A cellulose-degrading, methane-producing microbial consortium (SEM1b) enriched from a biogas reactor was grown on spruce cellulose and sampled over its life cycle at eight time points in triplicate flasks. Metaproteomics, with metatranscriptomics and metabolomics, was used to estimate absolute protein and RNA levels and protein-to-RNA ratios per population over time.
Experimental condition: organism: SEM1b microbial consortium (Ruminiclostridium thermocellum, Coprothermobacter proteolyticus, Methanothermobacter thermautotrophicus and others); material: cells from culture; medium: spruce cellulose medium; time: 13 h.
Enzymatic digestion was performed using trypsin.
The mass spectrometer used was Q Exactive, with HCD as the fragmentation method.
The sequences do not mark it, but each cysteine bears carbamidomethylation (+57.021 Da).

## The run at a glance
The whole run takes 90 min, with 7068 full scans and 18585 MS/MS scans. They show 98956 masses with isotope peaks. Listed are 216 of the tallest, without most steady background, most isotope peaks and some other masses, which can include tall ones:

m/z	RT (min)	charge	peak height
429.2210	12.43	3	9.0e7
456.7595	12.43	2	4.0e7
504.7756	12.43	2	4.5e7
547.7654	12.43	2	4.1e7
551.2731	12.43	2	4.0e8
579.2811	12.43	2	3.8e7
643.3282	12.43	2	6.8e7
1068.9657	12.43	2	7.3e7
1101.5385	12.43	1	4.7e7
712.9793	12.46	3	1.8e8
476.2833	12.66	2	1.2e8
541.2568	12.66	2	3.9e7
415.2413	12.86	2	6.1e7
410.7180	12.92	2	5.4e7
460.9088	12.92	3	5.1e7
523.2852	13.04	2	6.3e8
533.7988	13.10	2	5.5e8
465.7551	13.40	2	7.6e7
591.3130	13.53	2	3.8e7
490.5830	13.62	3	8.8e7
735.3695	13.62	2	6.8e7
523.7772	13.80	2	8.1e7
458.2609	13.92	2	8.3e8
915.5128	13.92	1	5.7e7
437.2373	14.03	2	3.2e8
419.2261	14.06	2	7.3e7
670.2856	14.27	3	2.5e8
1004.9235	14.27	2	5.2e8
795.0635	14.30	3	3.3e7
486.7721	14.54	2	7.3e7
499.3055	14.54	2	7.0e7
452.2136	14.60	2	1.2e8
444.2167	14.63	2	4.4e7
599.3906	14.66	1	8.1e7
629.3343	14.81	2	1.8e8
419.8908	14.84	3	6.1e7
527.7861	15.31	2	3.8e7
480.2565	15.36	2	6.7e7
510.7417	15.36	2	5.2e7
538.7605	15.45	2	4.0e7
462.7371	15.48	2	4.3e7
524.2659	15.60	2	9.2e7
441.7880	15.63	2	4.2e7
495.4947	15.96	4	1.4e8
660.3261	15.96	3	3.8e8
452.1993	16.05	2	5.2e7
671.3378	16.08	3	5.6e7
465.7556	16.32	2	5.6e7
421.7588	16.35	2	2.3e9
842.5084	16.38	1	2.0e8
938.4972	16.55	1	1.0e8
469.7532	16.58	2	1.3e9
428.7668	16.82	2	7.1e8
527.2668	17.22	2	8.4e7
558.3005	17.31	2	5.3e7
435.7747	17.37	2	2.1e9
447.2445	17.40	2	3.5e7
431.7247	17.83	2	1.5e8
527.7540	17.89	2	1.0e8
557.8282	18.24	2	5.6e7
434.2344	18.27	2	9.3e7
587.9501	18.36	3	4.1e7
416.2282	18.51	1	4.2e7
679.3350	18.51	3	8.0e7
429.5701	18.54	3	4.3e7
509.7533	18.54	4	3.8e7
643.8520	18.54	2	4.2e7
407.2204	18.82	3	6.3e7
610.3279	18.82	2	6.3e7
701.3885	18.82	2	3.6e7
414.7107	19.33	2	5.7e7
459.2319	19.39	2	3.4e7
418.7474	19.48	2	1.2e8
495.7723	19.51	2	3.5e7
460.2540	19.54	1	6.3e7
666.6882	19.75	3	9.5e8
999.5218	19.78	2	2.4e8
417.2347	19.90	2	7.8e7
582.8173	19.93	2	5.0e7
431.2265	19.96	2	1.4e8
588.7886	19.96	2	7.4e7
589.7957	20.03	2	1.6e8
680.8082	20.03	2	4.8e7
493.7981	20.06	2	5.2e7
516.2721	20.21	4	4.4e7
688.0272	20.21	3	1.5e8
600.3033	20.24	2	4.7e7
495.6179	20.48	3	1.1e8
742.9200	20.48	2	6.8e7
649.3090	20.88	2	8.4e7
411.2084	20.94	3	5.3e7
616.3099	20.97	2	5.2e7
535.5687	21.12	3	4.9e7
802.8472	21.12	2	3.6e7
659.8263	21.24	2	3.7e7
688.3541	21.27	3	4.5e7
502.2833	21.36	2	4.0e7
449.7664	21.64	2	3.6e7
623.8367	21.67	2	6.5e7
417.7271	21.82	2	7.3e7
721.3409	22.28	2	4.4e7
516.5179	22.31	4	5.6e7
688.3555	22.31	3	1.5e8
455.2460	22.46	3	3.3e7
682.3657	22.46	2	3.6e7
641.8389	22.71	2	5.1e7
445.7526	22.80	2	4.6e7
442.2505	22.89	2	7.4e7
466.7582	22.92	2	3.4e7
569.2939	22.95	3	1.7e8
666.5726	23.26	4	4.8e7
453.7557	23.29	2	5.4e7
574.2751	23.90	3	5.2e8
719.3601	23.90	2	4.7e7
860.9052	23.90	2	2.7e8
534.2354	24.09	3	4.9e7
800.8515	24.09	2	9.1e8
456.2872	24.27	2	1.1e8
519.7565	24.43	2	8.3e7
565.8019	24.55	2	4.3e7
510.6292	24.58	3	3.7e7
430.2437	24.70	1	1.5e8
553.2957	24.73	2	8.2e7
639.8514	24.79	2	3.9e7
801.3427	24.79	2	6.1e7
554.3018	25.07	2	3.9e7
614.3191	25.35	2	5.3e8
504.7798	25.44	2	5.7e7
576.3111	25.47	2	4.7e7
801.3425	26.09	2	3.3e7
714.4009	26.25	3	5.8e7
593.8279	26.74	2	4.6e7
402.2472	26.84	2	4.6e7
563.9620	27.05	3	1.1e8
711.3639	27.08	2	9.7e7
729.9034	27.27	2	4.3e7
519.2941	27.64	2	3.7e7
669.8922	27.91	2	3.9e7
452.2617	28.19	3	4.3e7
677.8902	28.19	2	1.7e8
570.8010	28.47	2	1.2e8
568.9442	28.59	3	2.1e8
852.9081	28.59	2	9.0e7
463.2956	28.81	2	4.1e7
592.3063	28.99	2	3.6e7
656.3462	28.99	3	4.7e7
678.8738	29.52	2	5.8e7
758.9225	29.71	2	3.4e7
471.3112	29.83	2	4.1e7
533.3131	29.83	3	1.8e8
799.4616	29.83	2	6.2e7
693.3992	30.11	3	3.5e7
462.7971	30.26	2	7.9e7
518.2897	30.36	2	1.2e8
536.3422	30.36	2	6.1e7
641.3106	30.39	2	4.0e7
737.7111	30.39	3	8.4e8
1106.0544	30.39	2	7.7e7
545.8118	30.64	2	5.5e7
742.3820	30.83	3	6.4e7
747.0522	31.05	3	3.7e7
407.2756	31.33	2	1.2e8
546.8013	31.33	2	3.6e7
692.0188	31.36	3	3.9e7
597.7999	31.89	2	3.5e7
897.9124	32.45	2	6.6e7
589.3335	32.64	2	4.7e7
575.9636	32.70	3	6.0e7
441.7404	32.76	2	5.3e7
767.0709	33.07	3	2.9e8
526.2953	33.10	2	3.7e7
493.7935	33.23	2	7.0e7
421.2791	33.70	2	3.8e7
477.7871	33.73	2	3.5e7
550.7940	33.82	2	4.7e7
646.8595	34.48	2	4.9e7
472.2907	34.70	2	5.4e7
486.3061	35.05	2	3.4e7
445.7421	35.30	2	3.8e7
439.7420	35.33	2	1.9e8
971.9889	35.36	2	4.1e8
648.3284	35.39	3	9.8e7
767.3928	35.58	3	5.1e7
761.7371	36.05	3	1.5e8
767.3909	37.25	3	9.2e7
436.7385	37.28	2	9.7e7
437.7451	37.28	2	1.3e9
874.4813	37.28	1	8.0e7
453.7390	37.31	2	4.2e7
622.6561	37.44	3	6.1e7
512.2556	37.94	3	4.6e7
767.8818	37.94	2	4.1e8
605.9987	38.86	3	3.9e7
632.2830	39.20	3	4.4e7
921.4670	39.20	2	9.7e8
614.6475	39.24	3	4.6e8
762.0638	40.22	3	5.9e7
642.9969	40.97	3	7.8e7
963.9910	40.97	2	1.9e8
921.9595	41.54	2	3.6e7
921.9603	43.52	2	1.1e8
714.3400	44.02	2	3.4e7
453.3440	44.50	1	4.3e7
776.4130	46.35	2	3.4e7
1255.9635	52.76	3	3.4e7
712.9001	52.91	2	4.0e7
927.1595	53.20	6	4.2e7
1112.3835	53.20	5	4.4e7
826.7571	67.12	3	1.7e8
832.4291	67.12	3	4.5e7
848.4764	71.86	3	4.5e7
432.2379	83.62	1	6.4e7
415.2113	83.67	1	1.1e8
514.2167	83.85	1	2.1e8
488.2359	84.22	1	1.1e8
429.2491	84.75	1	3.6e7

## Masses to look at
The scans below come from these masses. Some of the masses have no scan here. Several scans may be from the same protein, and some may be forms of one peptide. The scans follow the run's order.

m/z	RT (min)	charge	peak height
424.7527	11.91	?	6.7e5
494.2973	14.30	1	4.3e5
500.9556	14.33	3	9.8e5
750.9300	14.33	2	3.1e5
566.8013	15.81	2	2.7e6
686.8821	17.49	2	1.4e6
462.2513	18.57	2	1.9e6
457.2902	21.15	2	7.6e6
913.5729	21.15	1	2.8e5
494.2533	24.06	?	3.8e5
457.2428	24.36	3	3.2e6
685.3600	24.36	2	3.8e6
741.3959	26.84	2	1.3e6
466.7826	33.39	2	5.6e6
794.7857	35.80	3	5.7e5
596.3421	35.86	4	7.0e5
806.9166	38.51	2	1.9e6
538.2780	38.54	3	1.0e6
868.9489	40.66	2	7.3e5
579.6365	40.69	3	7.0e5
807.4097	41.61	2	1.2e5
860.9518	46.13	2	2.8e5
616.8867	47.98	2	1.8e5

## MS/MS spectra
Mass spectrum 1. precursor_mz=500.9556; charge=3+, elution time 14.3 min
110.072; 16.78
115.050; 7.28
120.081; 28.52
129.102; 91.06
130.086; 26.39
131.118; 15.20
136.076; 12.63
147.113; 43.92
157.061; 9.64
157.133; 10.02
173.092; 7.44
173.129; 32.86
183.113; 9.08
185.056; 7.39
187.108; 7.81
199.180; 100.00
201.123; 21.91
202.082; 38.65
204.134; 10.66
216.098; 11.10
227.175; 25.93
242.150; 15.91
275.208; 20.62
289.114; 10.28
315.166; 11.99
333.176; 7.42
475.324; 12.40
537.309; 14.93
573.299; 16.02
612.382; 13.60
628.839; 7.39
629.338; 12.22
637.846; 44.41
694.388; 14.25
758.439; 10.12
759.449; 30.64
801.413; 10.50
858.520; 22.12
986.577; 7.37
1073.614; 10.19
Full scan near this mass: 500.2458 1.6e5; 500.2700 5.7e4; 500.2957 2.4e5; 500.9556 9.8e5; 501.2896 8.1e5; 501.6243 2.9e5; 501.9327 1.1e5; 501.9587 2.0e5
Peptide call: ILSNSQVFHSIKK
Est. probability: 0.99
Protein: Colicin V production protein (Cthe_2712, A3DIY2, Acetivibrio thermocellus)
Ions assigned: 110.072 = immonium H | 120.081 = immonium F | 129.102 = y1-H2O | 130.086 = y1-NH3 | 147.113 = y1 | 173.129 = int. LS-CO | 183.113 = int. LS-H2O | 199.180 = a2 | 201.123 = int. LS | 202.082 = int. SN | 216.098 = int. SQ | 227.175 = b2 | 275.208 = y2 | 289.114 = int. SNS | 315.166 = int. LSN | 475.324 = y4 | 537.309 = y9 2+ | 612.382 = y5 | 628.839 = y11-H2O 2+ | 629.338 = y11-NH3 2+ | 637.846 = y11 2+ | 694.388 = y12 2+ | 759.449 = y6 | 858.520 = y7 | 986.577 = y8 | 1073.614 = y9

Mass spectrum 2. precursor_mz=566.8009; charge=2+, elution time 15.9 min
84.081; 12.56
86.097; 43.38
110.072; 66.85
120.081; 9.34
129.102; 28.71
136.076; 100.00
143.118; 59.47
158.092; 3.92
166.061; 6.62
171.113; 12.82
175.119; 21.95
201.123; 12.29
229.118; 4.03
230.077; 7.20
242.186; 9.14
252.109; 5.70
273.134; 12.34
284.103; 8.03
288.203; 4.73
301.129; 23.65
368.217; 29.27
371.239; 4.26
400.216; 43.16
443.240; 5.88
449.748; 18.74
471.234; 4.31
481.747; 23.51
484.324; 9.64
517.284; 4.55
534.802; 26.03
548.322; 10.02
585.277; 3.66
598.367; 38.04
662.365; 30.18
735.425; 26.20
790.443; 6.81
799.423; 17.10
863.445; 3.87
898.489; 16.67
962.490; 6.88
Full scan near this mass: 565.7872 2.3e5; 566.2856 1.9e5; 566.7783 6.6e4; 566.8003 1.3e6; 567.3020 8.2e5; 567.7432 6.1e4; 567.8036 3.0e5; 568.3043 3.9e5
Peptide call: GIYHNLM[+15.9949]LR
Est. probability: 0.99
Protein: Colicin V production protein (Cthe_2712, A3DIY2, Acetivibrio thermocellus)
Ions assigned: 86.097 = immonium L/I | 110.072 = immonium H | 136.076 = immonium Y | 143.118 = a2 | 158.092 = y1-NH3 | 171.113 = b2 | 175.119 = y1 | 252.109 = int. HN | 273.134 = int. YH-CO | 288.203 = y2 | 301.129 = int. YH | 368.217 = y6-CH4SO 2+ | 371.239 = y3-CH4SO | 400.216 = y6 2+ | 443.240 = a4 | 449.748 = y7-CH4SO 2+ | 471.234 = b4 | 481.747 = y7 2+ | 484.324 = y4-CH4SO | 534.802 = prec-CH4SO 2+ | 548.322 = y4 | 585.277 = b5 | 598.367 = y5-CH4SO | 662.365 = y5 | 735.425 = y6-CH4SO | 799.423 = y6 | 898.489 = y7-CH4SO | 962.490 = y7

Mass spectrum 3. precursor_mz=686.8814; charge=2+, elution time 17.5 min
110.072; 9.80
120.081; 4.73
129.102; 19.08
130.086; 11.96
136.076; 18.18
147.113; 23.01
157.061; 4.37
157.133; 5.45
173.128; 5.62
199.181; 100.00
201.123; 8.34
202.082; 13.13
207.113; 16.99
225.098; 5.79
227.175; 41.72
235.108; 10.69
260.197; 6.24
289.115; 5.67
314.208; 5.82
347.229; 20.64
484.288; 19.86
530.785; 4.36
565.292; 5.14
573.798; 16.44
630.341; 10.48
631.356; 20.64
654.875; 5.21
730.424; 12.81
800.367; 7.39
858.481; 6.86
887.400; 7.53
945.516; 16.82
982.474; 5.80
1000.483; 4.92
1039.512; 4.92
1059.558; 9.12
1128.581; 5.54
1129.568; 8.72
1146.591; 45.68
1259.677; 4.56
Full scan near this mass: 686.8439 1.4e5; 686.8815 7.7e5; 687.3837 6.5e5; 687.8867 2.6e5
Compared with scan 1, the neutral mass is about 128.10 Da lighter. The peaks in common include scan 1's b2 and y1. Moved by the same mass: that scan's y4 to 347.229 (y3 here), y5 to 484.288 (y4 here), y6 to 631.356 (y5 here), y7 to 730.424 (y6 here), y8 to 858.481 (y7 here).
Peptide call: ILSNSQVFHSIK
Est. probability: 0.99
Protein: Colicin V production protein (Cthe_2712, A3DIY2, Acetivibrio thermocellus)
Ions assigned: 110.072 = immonium H | 120.081 = immonium F | 129.102 = y1-H2O | 130.086 = y1-NH3 | 147.113 = y1 | 173.128 = int. LS-CO | 199.181 = a2 | 201.123 = int. LS | 202.082 = int. SN | 225.098 = int. HS | 227.175 = b2 | 260.197 = y2 | 289.115 = int. SNS | 314.208 = b3 | 347.229 = y3 | 484.288 = y4 | 573.798 = y10 2+ | 630.341 = y11 2+ | 631.356 = y5 | 730.424 = y6 | 858.481 = y7 | 945.516 = y8 | 1059.558 = y9 | 1128.581 = y10-H2O | 1129.568 = y10-NH3 | 1146.591 = y10 | 1259.677 = y11

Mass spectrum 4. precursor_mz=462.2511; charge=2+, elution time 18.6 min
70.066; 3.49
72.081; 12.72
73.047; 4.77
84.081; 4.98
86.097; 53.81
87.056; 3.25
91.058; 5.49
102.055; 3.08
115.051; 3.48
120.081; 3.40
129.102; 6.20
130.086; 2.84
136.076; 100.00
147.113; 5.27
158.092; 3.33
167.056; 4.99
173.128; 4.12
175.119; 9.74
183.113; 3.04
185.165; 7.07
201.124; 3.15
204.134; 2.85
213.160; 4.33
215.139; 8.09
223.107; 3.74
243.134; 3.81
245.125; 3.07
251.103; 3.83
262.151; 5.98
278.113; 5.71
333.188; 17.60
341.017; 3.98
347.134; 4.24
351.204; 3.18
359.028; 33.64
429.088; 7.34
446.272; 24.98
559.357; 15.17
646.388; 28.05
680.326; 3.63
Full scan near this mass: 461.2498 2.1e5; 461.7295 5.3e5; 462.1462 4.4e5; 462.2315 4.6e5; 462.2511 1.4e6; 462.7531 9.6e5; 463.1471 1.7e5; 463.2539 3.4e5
Peptide call: GGYSLLASR
Est. probability: 0.99
Protein: Uncharacterized protein (Cthe_2957, A3DJM6, Acetivibrio thermocellus)
Ions assigned: 86.097 = immonium L/I | 87.056 = a2 | 115.051 = b2 | 136.076 = immonium Y | 158.092 = y1-NH3 | 173.128 = int. SL-CO | 175.119 = y1 | 183.113 = int. SL-H2O | 201.124 = int. SL | 223.107 = int. YS-CO | 245.125 = y2-NH3 | 251.103 = int. YS | 262.151 = y2 | 278.113 = b3 | 333.188 = y3 | 347.134 = b4-H2O | 446.272 = y4 | 559.357 = y5 | 646.388 = y6

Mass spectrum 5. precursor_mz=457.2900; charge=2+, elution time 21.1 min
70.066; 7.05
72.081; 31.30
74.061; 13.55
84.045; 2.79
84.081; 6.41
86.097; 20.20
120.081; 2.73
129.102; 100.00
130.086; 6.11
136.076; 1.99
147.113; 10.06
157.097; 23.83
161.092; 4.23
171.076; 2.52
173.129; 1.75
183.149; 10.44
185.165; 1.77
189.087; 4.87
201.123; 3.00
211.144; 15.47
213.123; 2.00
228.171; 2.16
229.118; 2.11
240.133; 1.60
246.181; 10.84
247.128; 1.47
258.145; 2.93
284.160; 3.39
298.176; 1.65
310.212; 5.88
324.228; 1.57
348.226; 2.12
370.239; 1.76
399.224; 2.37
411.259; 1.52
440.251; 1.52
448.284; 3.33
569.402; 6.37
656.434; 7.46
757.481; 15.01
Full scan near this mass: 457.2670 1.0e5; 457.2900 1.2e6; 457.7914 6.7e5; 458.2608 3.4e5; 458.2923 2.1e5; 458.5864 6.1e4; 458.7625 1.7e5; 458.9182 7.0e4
Peptide call: GVTSLPIVK
Est. probability: 0.90
Protein: Colicin V production protein (Cthe_2712, A3DIY2, Acetivibrio thermocellus)
Ions assigned: 70.066 = immonium P | 72.081 = immonium V | 74.061 = immonium T | 84.081 = immonium K-NH3 | 86.097 = immonium L/I | 129.102 = a2 | 130.086 = y1-NH3 | 147.113 = y1 | 157.097 = b2 | 161.092 = int. TS-CO | 171.076 = int. TS-H2O | 173.129 = int. VT-CO | 183.149 = int. LP-CO | 189.087 = int. TS | 201.123 = int. VT | 211.144 = int. LP | 228.171 = y2-H2O | 240.133 = b3-H2O | 246.181 = y2 | 258.145 = b3 | 298.176 = int. SLP | 310.212 = int. PIV | 324.228 = int. LPI | 370.239 = y7-H2O 2+ | 399.224 = int. TSLP | 411.259 = int. SLPI | 440.251 = b5-H2O | 448.284 = prec-H2O 2+ | 569.402 = y5 | 656.434 = y6 | 757.481 = y7

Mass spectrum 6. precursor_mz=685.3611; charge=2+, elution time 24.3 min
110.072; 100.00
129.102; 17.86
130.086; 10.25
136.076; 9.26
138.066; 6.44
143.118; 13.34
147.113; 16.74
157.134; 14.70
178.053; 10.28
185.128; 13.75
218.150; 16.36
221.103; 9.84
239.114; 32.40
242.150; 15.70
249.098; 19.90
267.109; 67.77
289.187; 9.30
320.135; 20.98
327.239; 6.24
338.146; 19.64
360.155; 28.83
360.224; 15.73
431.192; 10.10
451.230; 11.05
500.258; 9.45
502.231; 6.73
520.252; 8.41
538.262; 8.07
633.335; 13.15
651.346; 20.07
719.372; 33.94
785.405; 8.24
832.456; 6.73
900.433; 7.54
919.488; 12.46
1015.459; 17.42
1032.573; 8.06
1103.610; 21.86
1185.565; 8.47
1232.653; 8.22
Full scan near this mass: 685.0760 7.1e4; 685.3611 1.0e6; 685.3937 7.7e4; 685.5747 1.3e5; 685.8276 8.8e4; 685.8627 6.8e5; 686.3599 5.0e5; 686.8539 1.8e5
Peptide call: HEALSLPFDAAAK
Est. probability: 0.99
Protein: Colicin V production protein (Cthe_2712, A3DIY2, Acetivibrio thermocellus)
Ions assigned: 110.072 = immonium H | 129.102 = y1-H2O | 130.086 = y1-NH3 | 147.113 = y1 | 157.134 = int. AL-CO | 185.128 = int. AL | 218.150 = y2 | 239.114 = a2 | 249.098 = b2-H2O | 267.109 = b2 | 289.187 = y3 | 320.135 = b3-H2O | 338.146 = b3 | 360.155 = int. PFD | 360.224 = y4 | 431.192 = int. PFDA | 451.230 = b4 | 502.231 = int. PFDAA | 520.252 = b5-H2O | 538.262 = b5 | 633.335 = b6-H2O | 651.346 = b6 | 719.372 = y7 | 832.456 = y8 | 919.488 = y9 | 1032.573 = y10 | 1103.610 = y11 | 1232.653 = y12

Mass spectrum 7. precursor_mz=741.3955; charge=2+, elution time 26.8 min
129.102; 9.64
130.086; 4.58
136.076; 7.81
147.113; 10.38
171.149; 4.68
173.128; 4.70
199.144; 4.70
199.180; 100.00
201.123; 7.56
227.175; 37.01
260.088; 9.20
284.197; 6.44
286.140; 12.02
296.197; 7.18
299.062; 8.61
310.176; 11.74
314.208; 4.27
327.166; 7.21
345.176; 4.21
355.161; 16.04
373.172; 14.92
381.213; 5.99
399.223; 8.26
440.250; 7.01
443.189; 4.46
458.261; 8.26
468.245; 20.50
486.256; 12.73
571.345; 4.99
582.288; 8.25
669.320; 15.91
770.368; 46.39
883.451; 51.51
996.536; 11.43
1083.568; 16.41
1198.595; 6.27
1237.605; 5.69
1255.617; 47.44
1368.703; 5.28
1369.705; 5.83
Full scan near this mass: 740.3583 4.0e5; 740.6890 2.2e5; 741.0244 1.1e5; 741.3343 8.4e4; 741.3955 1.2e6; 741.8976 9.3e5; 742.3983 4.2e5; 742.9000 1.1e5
Peptide call: ILGDSIITSNSAYK
Est. probability: 0.99
Protein: Uncharacterized protein (Cthe_2957, A3DJM6, Acetivibrio thermocellus)
Ions assigned: 129.102 = y1-H2O | 130.086 = y1-NH3 | 136.076 = immonium Y | 147.113 = y1 | 173.128 = int. SI-CO | 199.180 = a2 | 201.123 = int. SI | 227.175 = b2 | 260.088 = int. GDS | 284.197 = b3 | 286.140 = int. LGD | 296.197 = int. SII-H2O | 310.176 = y2 | 314.208 = int. SII | 373.172 = int. LGDS | 381.213 = y3 | 399.223 = b4 | 458.261 = a5 | 468.245 = y4 | 486.256 = b5 | 582.288 = y5 | 669.320 = y6 | 770.368 = y7 | 883.451 = y8 | 996.536 = y9 | 1083.568 = y10 | 1198.595 = y11 | 1237.605 = y12-H2O | 1255.617 = y12 | 1368.703 = y13 | 1369.705 = y13 13C

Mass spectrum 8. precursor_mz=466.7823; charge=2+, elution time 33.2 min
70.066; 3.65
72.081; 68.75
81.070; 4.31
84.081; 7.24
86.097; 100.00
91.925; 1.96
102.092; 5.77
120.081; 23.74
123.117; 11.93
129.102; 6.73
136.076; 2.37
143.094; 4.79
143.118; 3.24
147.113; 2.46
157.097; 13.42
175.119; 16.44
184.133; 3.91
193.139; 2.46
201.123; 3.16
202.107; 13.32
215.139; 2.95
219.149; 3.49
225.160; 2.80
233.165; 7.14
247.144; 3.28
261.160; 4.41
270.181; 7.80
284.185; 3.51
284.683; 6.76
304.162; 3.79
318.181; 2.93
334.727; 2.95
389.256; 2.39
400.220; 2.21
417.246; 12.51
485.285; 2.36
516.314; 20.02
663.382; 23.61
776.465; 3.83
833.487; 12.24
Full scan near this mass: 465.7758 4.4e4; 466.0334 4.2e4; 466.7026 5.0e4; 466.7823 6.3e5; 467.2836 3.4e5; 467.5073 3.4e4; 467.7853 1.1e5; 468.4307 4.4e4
Peptide call: VGLFVLER
Est. probability: 0.99
Protein: Colicin V production protein (Cthe_2712, A3DIY2, Acetivibrio thermocellus)
Ions assigned: 72.081 = immonium V | 86.097 = immonium L/I | 120.081 = immonium F | 129.102 = a2 | 157.097 = b2 | 175.119 = y1 | 219.149 = int. FV-CO | 233.165 = int. LF-CO | 247.144 = int. FV | 261.160 = int. LF | 270.181 = b3 | 304.162 = y2 | 318.181 = int. GLF | 389.256 = a4 | 400.220 = y3-NH3 | 417.246 = b4 | 516.314 = b5 | 663.382 = y5 | 776.465 = y6 | 833.487 = y7

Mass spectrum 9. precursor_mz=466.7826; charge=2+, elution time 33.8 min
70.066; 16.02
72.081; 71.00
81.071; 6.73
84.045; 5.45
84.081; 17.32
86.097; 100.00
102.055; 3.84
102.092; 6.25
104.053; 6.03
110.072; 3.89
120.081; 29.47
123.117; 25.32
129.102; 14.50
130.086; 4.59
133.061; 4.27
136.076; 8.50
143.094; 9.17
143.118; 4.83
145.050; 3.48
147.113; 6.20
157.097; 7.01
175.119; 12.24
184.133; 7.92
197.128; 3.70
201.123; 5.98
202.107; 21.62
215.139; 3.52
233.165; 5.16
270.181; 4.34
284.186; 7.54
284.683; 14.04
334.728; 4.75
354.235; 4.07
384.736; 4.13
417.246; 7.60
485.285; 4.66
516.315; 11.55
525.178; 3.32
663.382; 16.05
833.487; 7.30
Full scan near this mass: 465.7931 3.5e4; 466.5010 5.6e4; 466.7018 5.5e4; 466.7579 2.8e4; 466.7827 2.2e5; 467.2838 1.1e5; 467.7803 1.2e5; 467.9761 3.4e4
Same precursor as scan 8. The peaks in common include that scan's b2, b3, b4, b5, y1, y5 and y7.
Peptide call: VGLFVLER
Est. probability: 0.99
Protein: Colicin V production protein (Cthe_2712, A3DIY2, Acetivibrio thermocellus)
Ions assigned: 72.081 = immonium V | 84.045 = immonium E-H2O | 86.097 = immonium L/I | 102.055 = immonium E | 120.081 = immonium F | 129.102 = a2 | 157.097 = b2 | 175.119 = y1 | 270.181 = b3 | 417.246 = b4 | 516.315 = b5 | 663.382 = y5 | 833.487 = y7

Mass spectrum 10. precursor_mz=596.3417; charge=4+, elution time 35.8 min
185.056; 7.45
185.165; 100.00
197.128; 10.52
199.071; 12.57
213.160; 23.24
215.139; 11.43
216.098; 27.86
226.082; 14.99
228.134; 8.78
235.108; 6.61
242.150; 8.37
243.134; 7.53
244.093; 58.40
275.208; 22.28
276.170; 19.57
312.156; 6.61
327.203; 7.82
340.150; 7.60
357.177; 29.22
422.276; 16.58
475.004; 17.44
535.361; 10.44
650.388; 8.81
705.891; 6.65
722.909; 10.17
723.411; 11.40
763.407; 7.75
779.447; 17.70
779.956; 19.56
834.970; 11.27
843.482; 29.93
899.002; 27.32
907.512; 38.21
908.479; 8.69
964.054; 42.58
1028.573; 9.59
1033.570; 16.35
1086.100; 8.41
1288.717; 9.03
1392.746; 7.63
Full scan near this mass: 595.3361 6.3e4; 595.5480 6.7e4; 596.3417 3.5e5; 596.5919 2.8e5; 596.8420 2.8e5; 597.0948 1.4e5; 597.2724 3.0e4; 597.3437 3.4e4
Peptide call: VINEIQQLRPGIIEEDIFKK
Est. probability: 0.99
Protein: Uncharacterized protein (Cthe_2957, A3DJM6, Acetivibrio thermocellus)
Ions assigned: 185.165 = a2 | 213.160 = b2 | 215.139 = int. EI-CO | 216.098 = int. NE-CO | 226.082 = int. NE-H2O | 228.134 = int. IN | 242.150 = int. IQ | 243.134 = int. EI | 244.093 = int. NE | 275.208 = y2 | 276.170 = int. FK | 327.203 = b3 | 357.177 = int. INE | 422.276 = y3 | 535.361 = y4 | 650.388 = y5 | 722.909 = y12 2+ | 723.411 = y12 2+ 13C | 779.447 = y13 2+ | 834.970 = y14-NH3 2+ | 843.482 = y14 2+ | 899.002 = y15-NH3 2+ | 907.512 = y15 2+ | 908.479 = y7 | 964.054 = y16 2+ | 1028.573 = y17 2+ | 1288.717 = y11

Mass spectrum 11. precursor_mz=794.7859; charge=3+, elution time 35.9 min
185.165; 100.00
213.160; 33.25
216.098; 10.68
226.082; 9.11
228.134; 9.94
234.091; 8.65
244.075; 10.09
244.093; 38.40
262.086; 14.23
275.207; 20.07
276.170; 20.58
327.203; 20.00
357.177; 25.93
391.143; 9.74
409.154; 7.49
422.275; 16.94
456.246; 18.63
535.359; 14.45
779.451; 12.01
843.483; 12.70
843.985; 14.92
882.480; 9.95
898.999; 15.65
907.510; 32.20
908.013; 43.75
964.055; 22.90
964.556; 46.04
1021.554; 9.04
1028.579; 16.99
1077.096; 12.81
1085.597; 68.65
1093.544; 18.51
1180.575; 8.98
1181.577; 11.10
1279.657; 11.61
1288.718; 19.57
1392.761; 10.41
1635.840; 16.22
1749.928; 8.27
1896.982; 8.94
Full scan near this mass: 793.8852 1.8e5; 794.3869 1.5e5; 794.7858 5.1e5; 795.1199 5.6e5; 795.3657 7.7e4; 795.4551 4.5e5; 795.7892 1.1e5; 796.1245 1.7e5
Same neutral mass as scan 10, in a different charge state and at about the same time. The peaks in common include scan 10's y3, y4, y11, y13 2+, y14 2+, y15 2+, y16 2+ and y17 2+.
Peptide call: VINEIQQLRPGIIEEDIFKK
Est. probability: 0.99
Protein: Uncharacterized protein (Cthe_2957, A3DJM6, Acetivibrio thermocellus)
Ions assigned: 185.165 = a2 | 213.160 = b2 | 216.098 = int. NE-CO | 226.082 = int. NE-H2O | 228.134 = int. IN | 244.093 = int. NE | 275.207 = y2 | 276.170 = int. FK | 327.203 = b3 | 357.177 = int. INE | 422.275 = y3 | 456.246 = b4 | 535.359 = y4 | 779.451 = y13 2+ | 843.483 = y14 2+ | 843.985 = y14 2+ 13C | 898.999 = y15-NH3 2+ | 907.510 = y15 2+ | 908.013 = y15 2+ 13C | 964.055 = y16 2+ | 964.556 = y16 2+ 13C | 1021.554 = y8 | 1028.579 = y17 2+ | 1085.597 = y18 2+ | 1288.718 = y11

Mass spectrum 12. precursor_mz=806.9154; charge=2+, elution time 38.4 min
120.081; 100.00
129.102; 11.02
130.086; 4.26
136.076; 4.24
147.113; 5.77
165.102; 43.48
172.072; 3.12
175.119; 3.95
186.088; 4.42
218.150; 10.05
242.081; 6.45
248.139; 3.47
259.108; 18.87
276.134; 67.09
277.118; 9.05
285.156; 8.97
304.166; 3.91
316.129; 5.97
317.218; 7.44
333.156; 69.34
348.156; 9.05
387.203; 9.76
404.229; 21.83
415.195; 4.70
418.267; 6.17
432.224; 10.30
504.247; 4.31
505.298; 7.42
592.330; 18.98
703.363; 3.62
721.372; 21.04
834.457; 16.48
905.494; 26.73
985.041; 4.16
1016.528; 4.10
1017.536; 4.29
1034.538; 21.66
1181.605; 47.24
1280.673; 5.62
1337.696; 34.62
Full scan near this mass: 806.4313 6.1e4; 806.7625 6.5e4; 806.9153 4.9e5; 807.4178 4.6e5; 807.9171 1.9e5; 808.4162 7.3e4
Peptide call: FQGVFEAIESSTVAK
Est. probability: 0.99
Protein: Colicin V production protein (Cthe_2712, A3DIY2, Acetivibrio thermocellus)
Ions assigned: 120.081 = immonium F | 129.102 = y1-H2O | 130.086 = y1-NH3 | 147.113 = y1 | 186.088 = int. QG | 218.150 = y2 | 248.139 = a2 | 259.108 = b2-NH3 | 276.134 = b2 | 277.118 = int. FE | 285.156 = int. QGV | 304.166 = int. GVF | 316.129 = b3-NH3 | 317.218 = y3 | 333.156 = b3 | 348.156 = int. FEA | 404.229 = a4 | 415.195 = b4-NH3 | 418.267 = y4 | 432.224 = b4 | 505.298 = y5 | 592.330 = y6 | 703.363 = y7-H2O | 721.372 = y7 | 834.457 = y8 | 905.494 = y9 | 1016.528 = y10-H2O | 1017.536 = y10-H2O 13C | 1034.538 = y10 | 1181.605 = y11 | 1280.673 = y12 | 1337.696 = y13

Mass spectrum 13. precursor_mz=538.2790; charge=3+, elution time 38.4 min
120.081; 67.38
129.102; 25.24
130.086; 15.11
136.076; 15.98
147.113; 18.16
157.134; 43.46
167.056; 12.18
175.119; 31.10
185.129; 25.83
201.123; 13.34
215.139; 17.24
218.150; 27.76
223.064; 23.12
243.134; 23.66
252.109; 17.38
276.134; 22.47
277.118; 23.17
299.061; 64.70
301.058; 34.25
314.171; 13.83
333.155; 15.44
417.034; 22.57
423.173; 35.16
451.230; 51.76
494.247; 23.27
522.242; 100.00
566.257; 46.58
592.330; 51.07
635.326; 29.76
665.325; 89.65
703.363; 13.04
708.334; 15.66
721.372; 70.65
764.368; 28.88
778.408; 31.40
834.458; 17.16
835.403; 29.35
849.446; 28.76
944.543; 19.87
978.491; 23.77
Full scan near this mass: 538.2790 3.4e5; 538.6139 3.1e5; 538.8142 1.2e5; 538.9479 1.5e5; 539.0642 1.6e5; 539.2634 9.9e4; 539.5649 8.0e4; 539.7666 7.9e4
Same neutral mass as scan 12, at another charge and at about the same time. Recurring here: scan 12's b2, b3, y1, y2, y6, y7 and y8.
Peptide call: FQGVFEAIESSTVAK
Est. probability: 0.99
Protein: Colicin V production protein (Cthe_2712, A3DIY2, Acetivibrio thermocellus)
Ions assigned: 120.081 = immonium F | 129.102 = y1-H2O | 130.086 = y1-NH3 | 147.113 = y1 | 201.123 = y2-NH3 | 218.150 = y2 | 276.134 = b2 | 314.171 = int. EAI | 333.155 = b3 | 592.330 = y6 | 703.363 = y7-H2O | 708.334 = b6 | 721.372 = y7 | 834.458 = y8

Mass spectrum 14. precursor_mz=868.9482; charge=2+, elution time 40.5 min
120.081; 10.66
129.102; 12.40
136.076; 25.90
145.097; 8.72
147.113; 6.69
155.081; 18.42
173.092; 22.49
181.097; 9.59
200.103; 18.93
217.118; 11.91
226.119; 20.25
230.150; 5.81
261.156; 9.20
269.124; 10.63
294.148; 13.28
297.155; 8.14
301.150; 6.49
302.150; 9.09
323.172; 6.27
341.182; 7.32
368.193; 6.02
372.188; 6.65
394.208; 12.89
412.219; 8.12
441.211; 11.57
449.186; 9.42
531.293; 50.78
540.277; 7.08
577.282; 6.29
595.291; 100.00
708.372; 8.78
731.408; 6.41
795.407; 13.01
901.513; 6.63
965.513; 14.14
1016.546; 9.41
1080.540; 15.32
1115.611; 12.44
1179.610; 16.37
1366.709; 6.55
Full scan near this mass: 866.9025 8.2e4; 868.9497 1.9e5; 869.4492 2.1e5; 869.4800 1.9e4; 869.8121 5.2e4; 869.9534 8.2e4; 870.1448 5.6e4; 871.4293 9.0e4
Peptide call: ATAQSVVDGLSLPGFM[+15.9949]K
Est. probability: 0.99
Protein: Colicin V production protein (Cthe_2712, A3DIY2, Acetivibrio thermocellus)
Ions assigned: 120.081 = immonium F | 129.102 = y1-H2O | 145.097 = a2 | 147.113 = y1 | 155.081 = b2-H2O | 173.092 = b2 | 200.103 = int. AQ | 226.119 = b3-H2O | 230.150 = y2-CH4SO | 294.148 = y2 | 301.150 = int. TAQ | 302.150 = int. PGF | 372.188 = b4 | 449.186 = int. PGFM[+15.9949] | 531.293 = y5-CH4SO | 540.277 = b6-H2O | 595.291 = y5 | 708.372 = y6 | 731.408 = y7-CH4SO | 795.407 = y7 | 901.513 = y9-CH4SO | 965.513 = y9 | 1016.546 = y10-CH4SO | 1080.540 = y10 | 1115.611 = y11-CH4SO | 1179.610 = y11

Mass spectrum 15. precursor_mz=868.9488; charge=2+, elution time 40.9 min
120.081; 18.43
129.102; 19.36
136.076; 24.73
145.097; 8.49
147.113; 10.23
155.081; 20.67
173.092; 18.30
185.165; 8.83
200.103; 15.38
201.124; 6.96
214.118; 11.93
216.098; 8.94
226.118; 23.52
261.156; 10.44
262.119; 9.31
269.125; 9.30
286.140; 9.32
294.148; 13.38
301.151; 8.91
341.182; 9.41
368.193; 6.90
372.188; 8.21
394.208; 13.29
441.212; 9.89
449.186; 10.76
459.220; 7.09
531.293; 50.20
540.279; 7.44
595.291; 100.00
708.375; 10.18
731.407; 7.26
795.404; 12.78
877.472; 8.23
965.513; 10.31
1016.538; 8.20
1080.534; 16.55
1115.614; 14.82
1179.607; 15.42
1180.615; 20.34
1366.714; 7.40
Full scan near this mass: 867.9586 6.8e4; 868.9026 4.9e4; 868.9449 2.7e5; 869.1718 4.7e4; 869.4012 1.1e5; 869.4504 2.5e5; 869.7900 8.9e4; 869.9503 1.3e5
The same precursor as scan 14 and at about the same time. The peaks in common include scan 14's y1, y2, y5, y6, y7, y9, y10 and y11.
Peptide call: ATAQSVVDGLSLPGFM[+15.9949]K
Est. probability: 0.99
Protein: Colicin V production protein (Cthe_2712, A3DIY2, Acetivibrio thermocellus)
Ions assigned: 120.081 = immonium F | 129.102 = y1-H2O | 145.097 = a2 | 147.113 = y1 | 155.081 = b2-H2O | 173.092 = b2 | 200.103 = int. AQ | 201.124 = int. LS | 216.098 = int. QS | 226.118 = b3-H2O | 286.140 = int. DGL | 294.148 = y2 | 301.151 = int. TAQ | 372.188 = b4 | 441.212 = y3 | 449.186 = int. PGFM[+15.9949] | 459.220 = b5 | 531.293 = y5-CH4SO | 540.279 = b6-H2O | 595.291 = y5 | 708.375 = y6 | 731.407 = y7-CH4SO | 795.404 = y7 | 965.513 = y9 | 1016.538 = y10-CH4SO | 1080.534 = y10 | 1115.614 = y11-CH4SO | 1179.607 = y11 | 1180.615 = y11 13C

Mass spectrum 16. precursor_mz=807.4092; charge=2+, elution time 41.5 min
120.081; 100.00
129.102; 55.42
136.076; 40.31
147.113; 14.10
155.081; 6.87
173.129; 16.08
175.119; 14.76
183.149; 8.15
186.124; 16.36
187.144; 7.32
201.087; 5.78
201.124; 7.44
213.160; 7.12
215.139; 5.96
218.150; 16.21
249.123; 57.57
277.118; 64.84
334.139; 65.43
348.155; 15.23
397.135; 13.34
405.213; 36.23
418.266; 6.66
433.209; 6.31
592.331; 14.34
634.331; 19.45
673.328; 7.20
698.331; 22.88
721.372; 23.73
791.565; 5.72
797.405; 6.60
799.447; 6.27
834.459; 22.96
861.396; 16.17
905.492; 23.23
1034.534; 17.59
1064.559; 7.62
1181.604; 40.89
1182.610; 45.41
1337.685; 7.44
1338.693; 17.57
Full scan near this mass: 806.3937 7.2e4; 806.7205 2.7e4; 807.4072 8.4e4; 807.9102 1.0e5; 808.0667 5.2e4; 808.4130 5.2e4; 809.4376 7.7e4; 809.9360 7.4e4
Compared with scan 12, the neutral mass is about 0.99 Da heavier. Recurring here: scan 12's y4, y6, y7, y8, y9, y10, y11 and y13. Moved by the same mass: scan 12's b2 to 277.118, b3 to 334.139, b4 to 433.209.
Peptide call: FQ[+0.9840]GVFEAIESSTVAK
Est. probability: 0.98
Protein: Colicin V production protein (Cthe_2712, A3DIY2, Acetivibrio thermocellus)
Ions assigned: 120.081 = immonium F | 129.102 = y1-H2O | 147.113 = y1 | 201.087 = int. EA | 201.124 = y2-NH3 | 218.150 = y2 | 249.123 = a2 | 277.118 = b2 | 334.139 = b3 | 348.155 = int. FEA | 405.213 = a4 | 418.266 = y4 | 433.209 = b4 | 592.331 = y6 | 721.372 = y7 | 834.459 = y8 | 905.492 = y9 | 1034.534 = y10 | 1181.604 = y11 | 1182.610 = y11 13C | 1337.685 = y13

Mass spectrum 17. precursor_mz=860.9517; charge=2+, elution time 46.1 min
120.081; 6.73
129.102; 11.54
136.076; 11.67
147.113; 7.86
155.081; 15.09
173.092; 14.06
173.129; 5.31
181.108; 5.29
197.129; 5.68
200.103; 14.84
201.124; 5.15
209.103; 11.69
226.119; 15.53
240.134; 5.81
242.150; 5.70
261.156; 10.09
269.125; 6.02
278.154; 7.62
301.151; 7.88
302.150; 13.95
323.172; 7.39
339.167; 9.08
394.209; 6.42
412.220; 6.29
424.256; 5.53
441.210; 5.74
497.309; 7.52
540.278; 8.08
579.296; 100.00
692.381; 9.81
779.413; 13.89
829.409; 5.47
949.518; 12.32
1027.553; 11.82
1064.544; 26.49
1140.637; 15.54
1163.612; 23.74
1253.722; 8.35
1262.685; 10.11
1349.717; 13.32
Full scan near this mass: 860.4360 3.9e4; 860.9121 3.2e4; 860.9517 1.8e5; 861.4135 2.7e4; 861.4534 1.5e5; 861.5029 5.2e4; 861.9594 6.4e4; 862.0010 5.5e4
Against scan 14, this peptide measures about 15.99 Da lighter. Shared peaks include that scan's b2 and y1. Moved by the same mass: scan 14's y2 to 278.154, y5 to 579.296, y6 to 692.381, y7 to 779.413, y9 to 949.518.
Peptide call: ATAQSVVDGLSLPGFMK
Est. probability: 0.99
Protein: Colicin V production protein (Cthe_2712, A3DIY2, Acetivibrio thermocellus)
Ions assigned: 120.081 = immonium F | 129.102 = y1-H2O | 147.113 = y1 | 155.081 = b2-H2O | 173.092 = b2 | 173.129 = int. LS-CO | 200.103 = int. AQ | 201.124 = int. LS | 226.119 = b3-H2O | 278.154 = y2 | 301.151 = int. TAQ | 302.150 = int. PGF | 441.210 = b5-H2O | 540.278 = b6-H2O | 579.296 = y5 | 692.381 = y6 | 779.413 = y7 | 829.409 = b9 | 949.518 = y9 | 1064.544 = y10 | 1163.612 = y11 | 1262.685 = y12 | 1349.717 = y13

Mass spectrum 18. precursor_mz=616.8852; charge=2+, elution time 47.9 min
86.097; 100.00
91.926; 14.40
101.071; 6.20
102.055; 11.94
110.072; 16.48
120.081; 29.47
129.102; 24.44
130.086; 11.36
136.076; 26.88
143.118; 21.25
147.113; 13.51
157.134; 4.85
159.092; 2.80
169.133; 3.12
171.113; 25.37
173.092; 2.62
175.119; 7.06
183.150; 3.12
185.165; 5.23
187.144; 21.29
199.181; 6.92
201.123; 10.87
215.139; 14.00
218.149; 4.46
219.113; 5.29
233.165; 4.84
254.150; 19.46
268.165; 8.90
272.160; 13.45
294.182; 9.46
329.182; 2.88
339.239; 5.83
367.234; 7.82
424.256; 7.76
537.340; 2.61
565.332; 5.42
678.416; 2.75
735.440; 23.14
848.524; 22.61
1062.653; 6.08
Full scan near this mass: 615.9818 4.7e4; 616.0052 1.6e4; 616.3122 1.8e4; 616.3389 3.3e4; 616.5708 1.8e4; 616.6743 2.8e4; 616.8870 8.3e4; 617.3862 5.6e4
Peptide call: VATILGLGTIFK
Est. probability: 0.99
Protein: MobA-like NTP transferase domain-containing protein (COPRO5265_1284, B5Y9Y8, Coprothermobacter proteolyticus)
Ions assigned: 86.097 = immonium L/I | 120.081 = immonium F | 129.102 = y1-H2O | 130.086 = y1-NH3 | 143.118 = a2 | 147.113 = y1 | 171.113 = b2 | 173.092 = int. AT | 187.144 = int. TI-CO | 215.139 = int. TI | 254.150 = b3-H2O | 272.160 = b3 | 294.182 = y2 | 329.182 = int. GLGT | 367.234 = b4-H2O | 537.340 = b6-H2O | 565.332 = y5 | 678.416 = y6 | 735.440 = y7 | 848.524 = y8 | 1062.653 = y10

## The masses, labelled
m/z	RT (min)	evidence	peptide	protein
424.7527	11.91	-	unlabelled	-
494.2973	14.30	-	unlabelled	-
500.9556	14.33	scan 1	ILSNSQVFHSIKK	Colicin V production protein (A3DIY2)
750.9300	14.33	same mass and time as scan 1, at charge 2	ILSNSQVFHSIKK	Colicin V production protein (A3DIY2)
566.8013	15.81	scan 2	GIYHNLM[+15.9949]LR	Colicin V production protein (A3DIY2)
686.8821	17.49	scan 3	ILSNSQVFHSIK	Colicin V production protein (A3DIY2)
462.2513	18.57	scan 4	GGYSLLASR	Uncharacterized protein (A3DJM6)
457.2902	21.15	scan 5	GVTSLPIVK	Colicin V production protein (A3DIY2)
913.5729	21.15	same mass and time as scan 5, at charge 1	GVTSLPIVK	Colicin V production protein (A3DIY2)
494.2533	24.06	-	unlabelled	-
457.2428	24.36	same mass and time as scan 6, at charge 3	HEALSLPFDAAAK	Colicin V production protein (A3DIY2)
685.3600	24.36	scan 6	HEALSLPFDAAAK	Colicin V production protein (A3DIY2)
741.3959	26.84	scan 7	ILGDSIITSNSAYK	Uncharacterized protein (A3DJM6)
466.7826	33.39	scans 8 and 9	VGLFVLER	Colicin V production protein (A3DIY2)
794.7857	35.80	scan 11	VINEIQQLRPGIIEEDIFKK	Uncharacterized protein (A3DJM6)
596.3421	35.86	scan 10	VINEIQQLRPGIIEEDIFKK	Uncharacterized protein (A3DJM6)
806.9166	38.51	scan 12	FQGVFEAIESSTVAK	Colicin V production protein (A3DIY2)
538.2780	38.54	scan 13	FQGVFEAIESSTVAK	Colicin V production protein (A3DIY2)
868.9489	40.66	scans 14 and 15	ATAQSVVDGLSLPGFM[+15.9949]K	Colicin V production protein (A3DIY2)
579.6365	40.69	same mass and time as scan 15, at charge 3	ATAQSVVDGLSLPGFM[+15.9949]K	Colicin V production protein (A3DIY2)
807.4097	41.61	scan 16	FQ[+0.9840]GVFEAIESSTVAK	Colicin V production protein (A3DIY2)
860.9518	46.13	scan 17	ATAQSVVDGLSLPGFMK	Colicin V production protein (A3DIY2)
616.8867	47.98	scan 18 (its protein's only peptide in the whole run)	VATILGLGTIFK	MobA-like NTP transferase domain-containing protein (B5Y9Y8) (rests on one peptide)

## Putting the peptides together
- Scans 1, 2, 3, 5, 6, 8, 9, 12, 13, 14, 15, 16 and 17: 8 peptides of Colicin V production protein (Cthe_2712, A3DIY2, Acetivibrio thermocellus). These scans cover residues 51-102, 152-159, 163-171 and 206-220 of its 239 residues.
- Scans 4, 7, 10 and 11: 3 peptides of Uncharacterized protein (Cthe_2957, A3DJM6, Acetivibrio thermocellus). These scans cover residues 5-18, 95-103 and 147-166 of its 173 residues.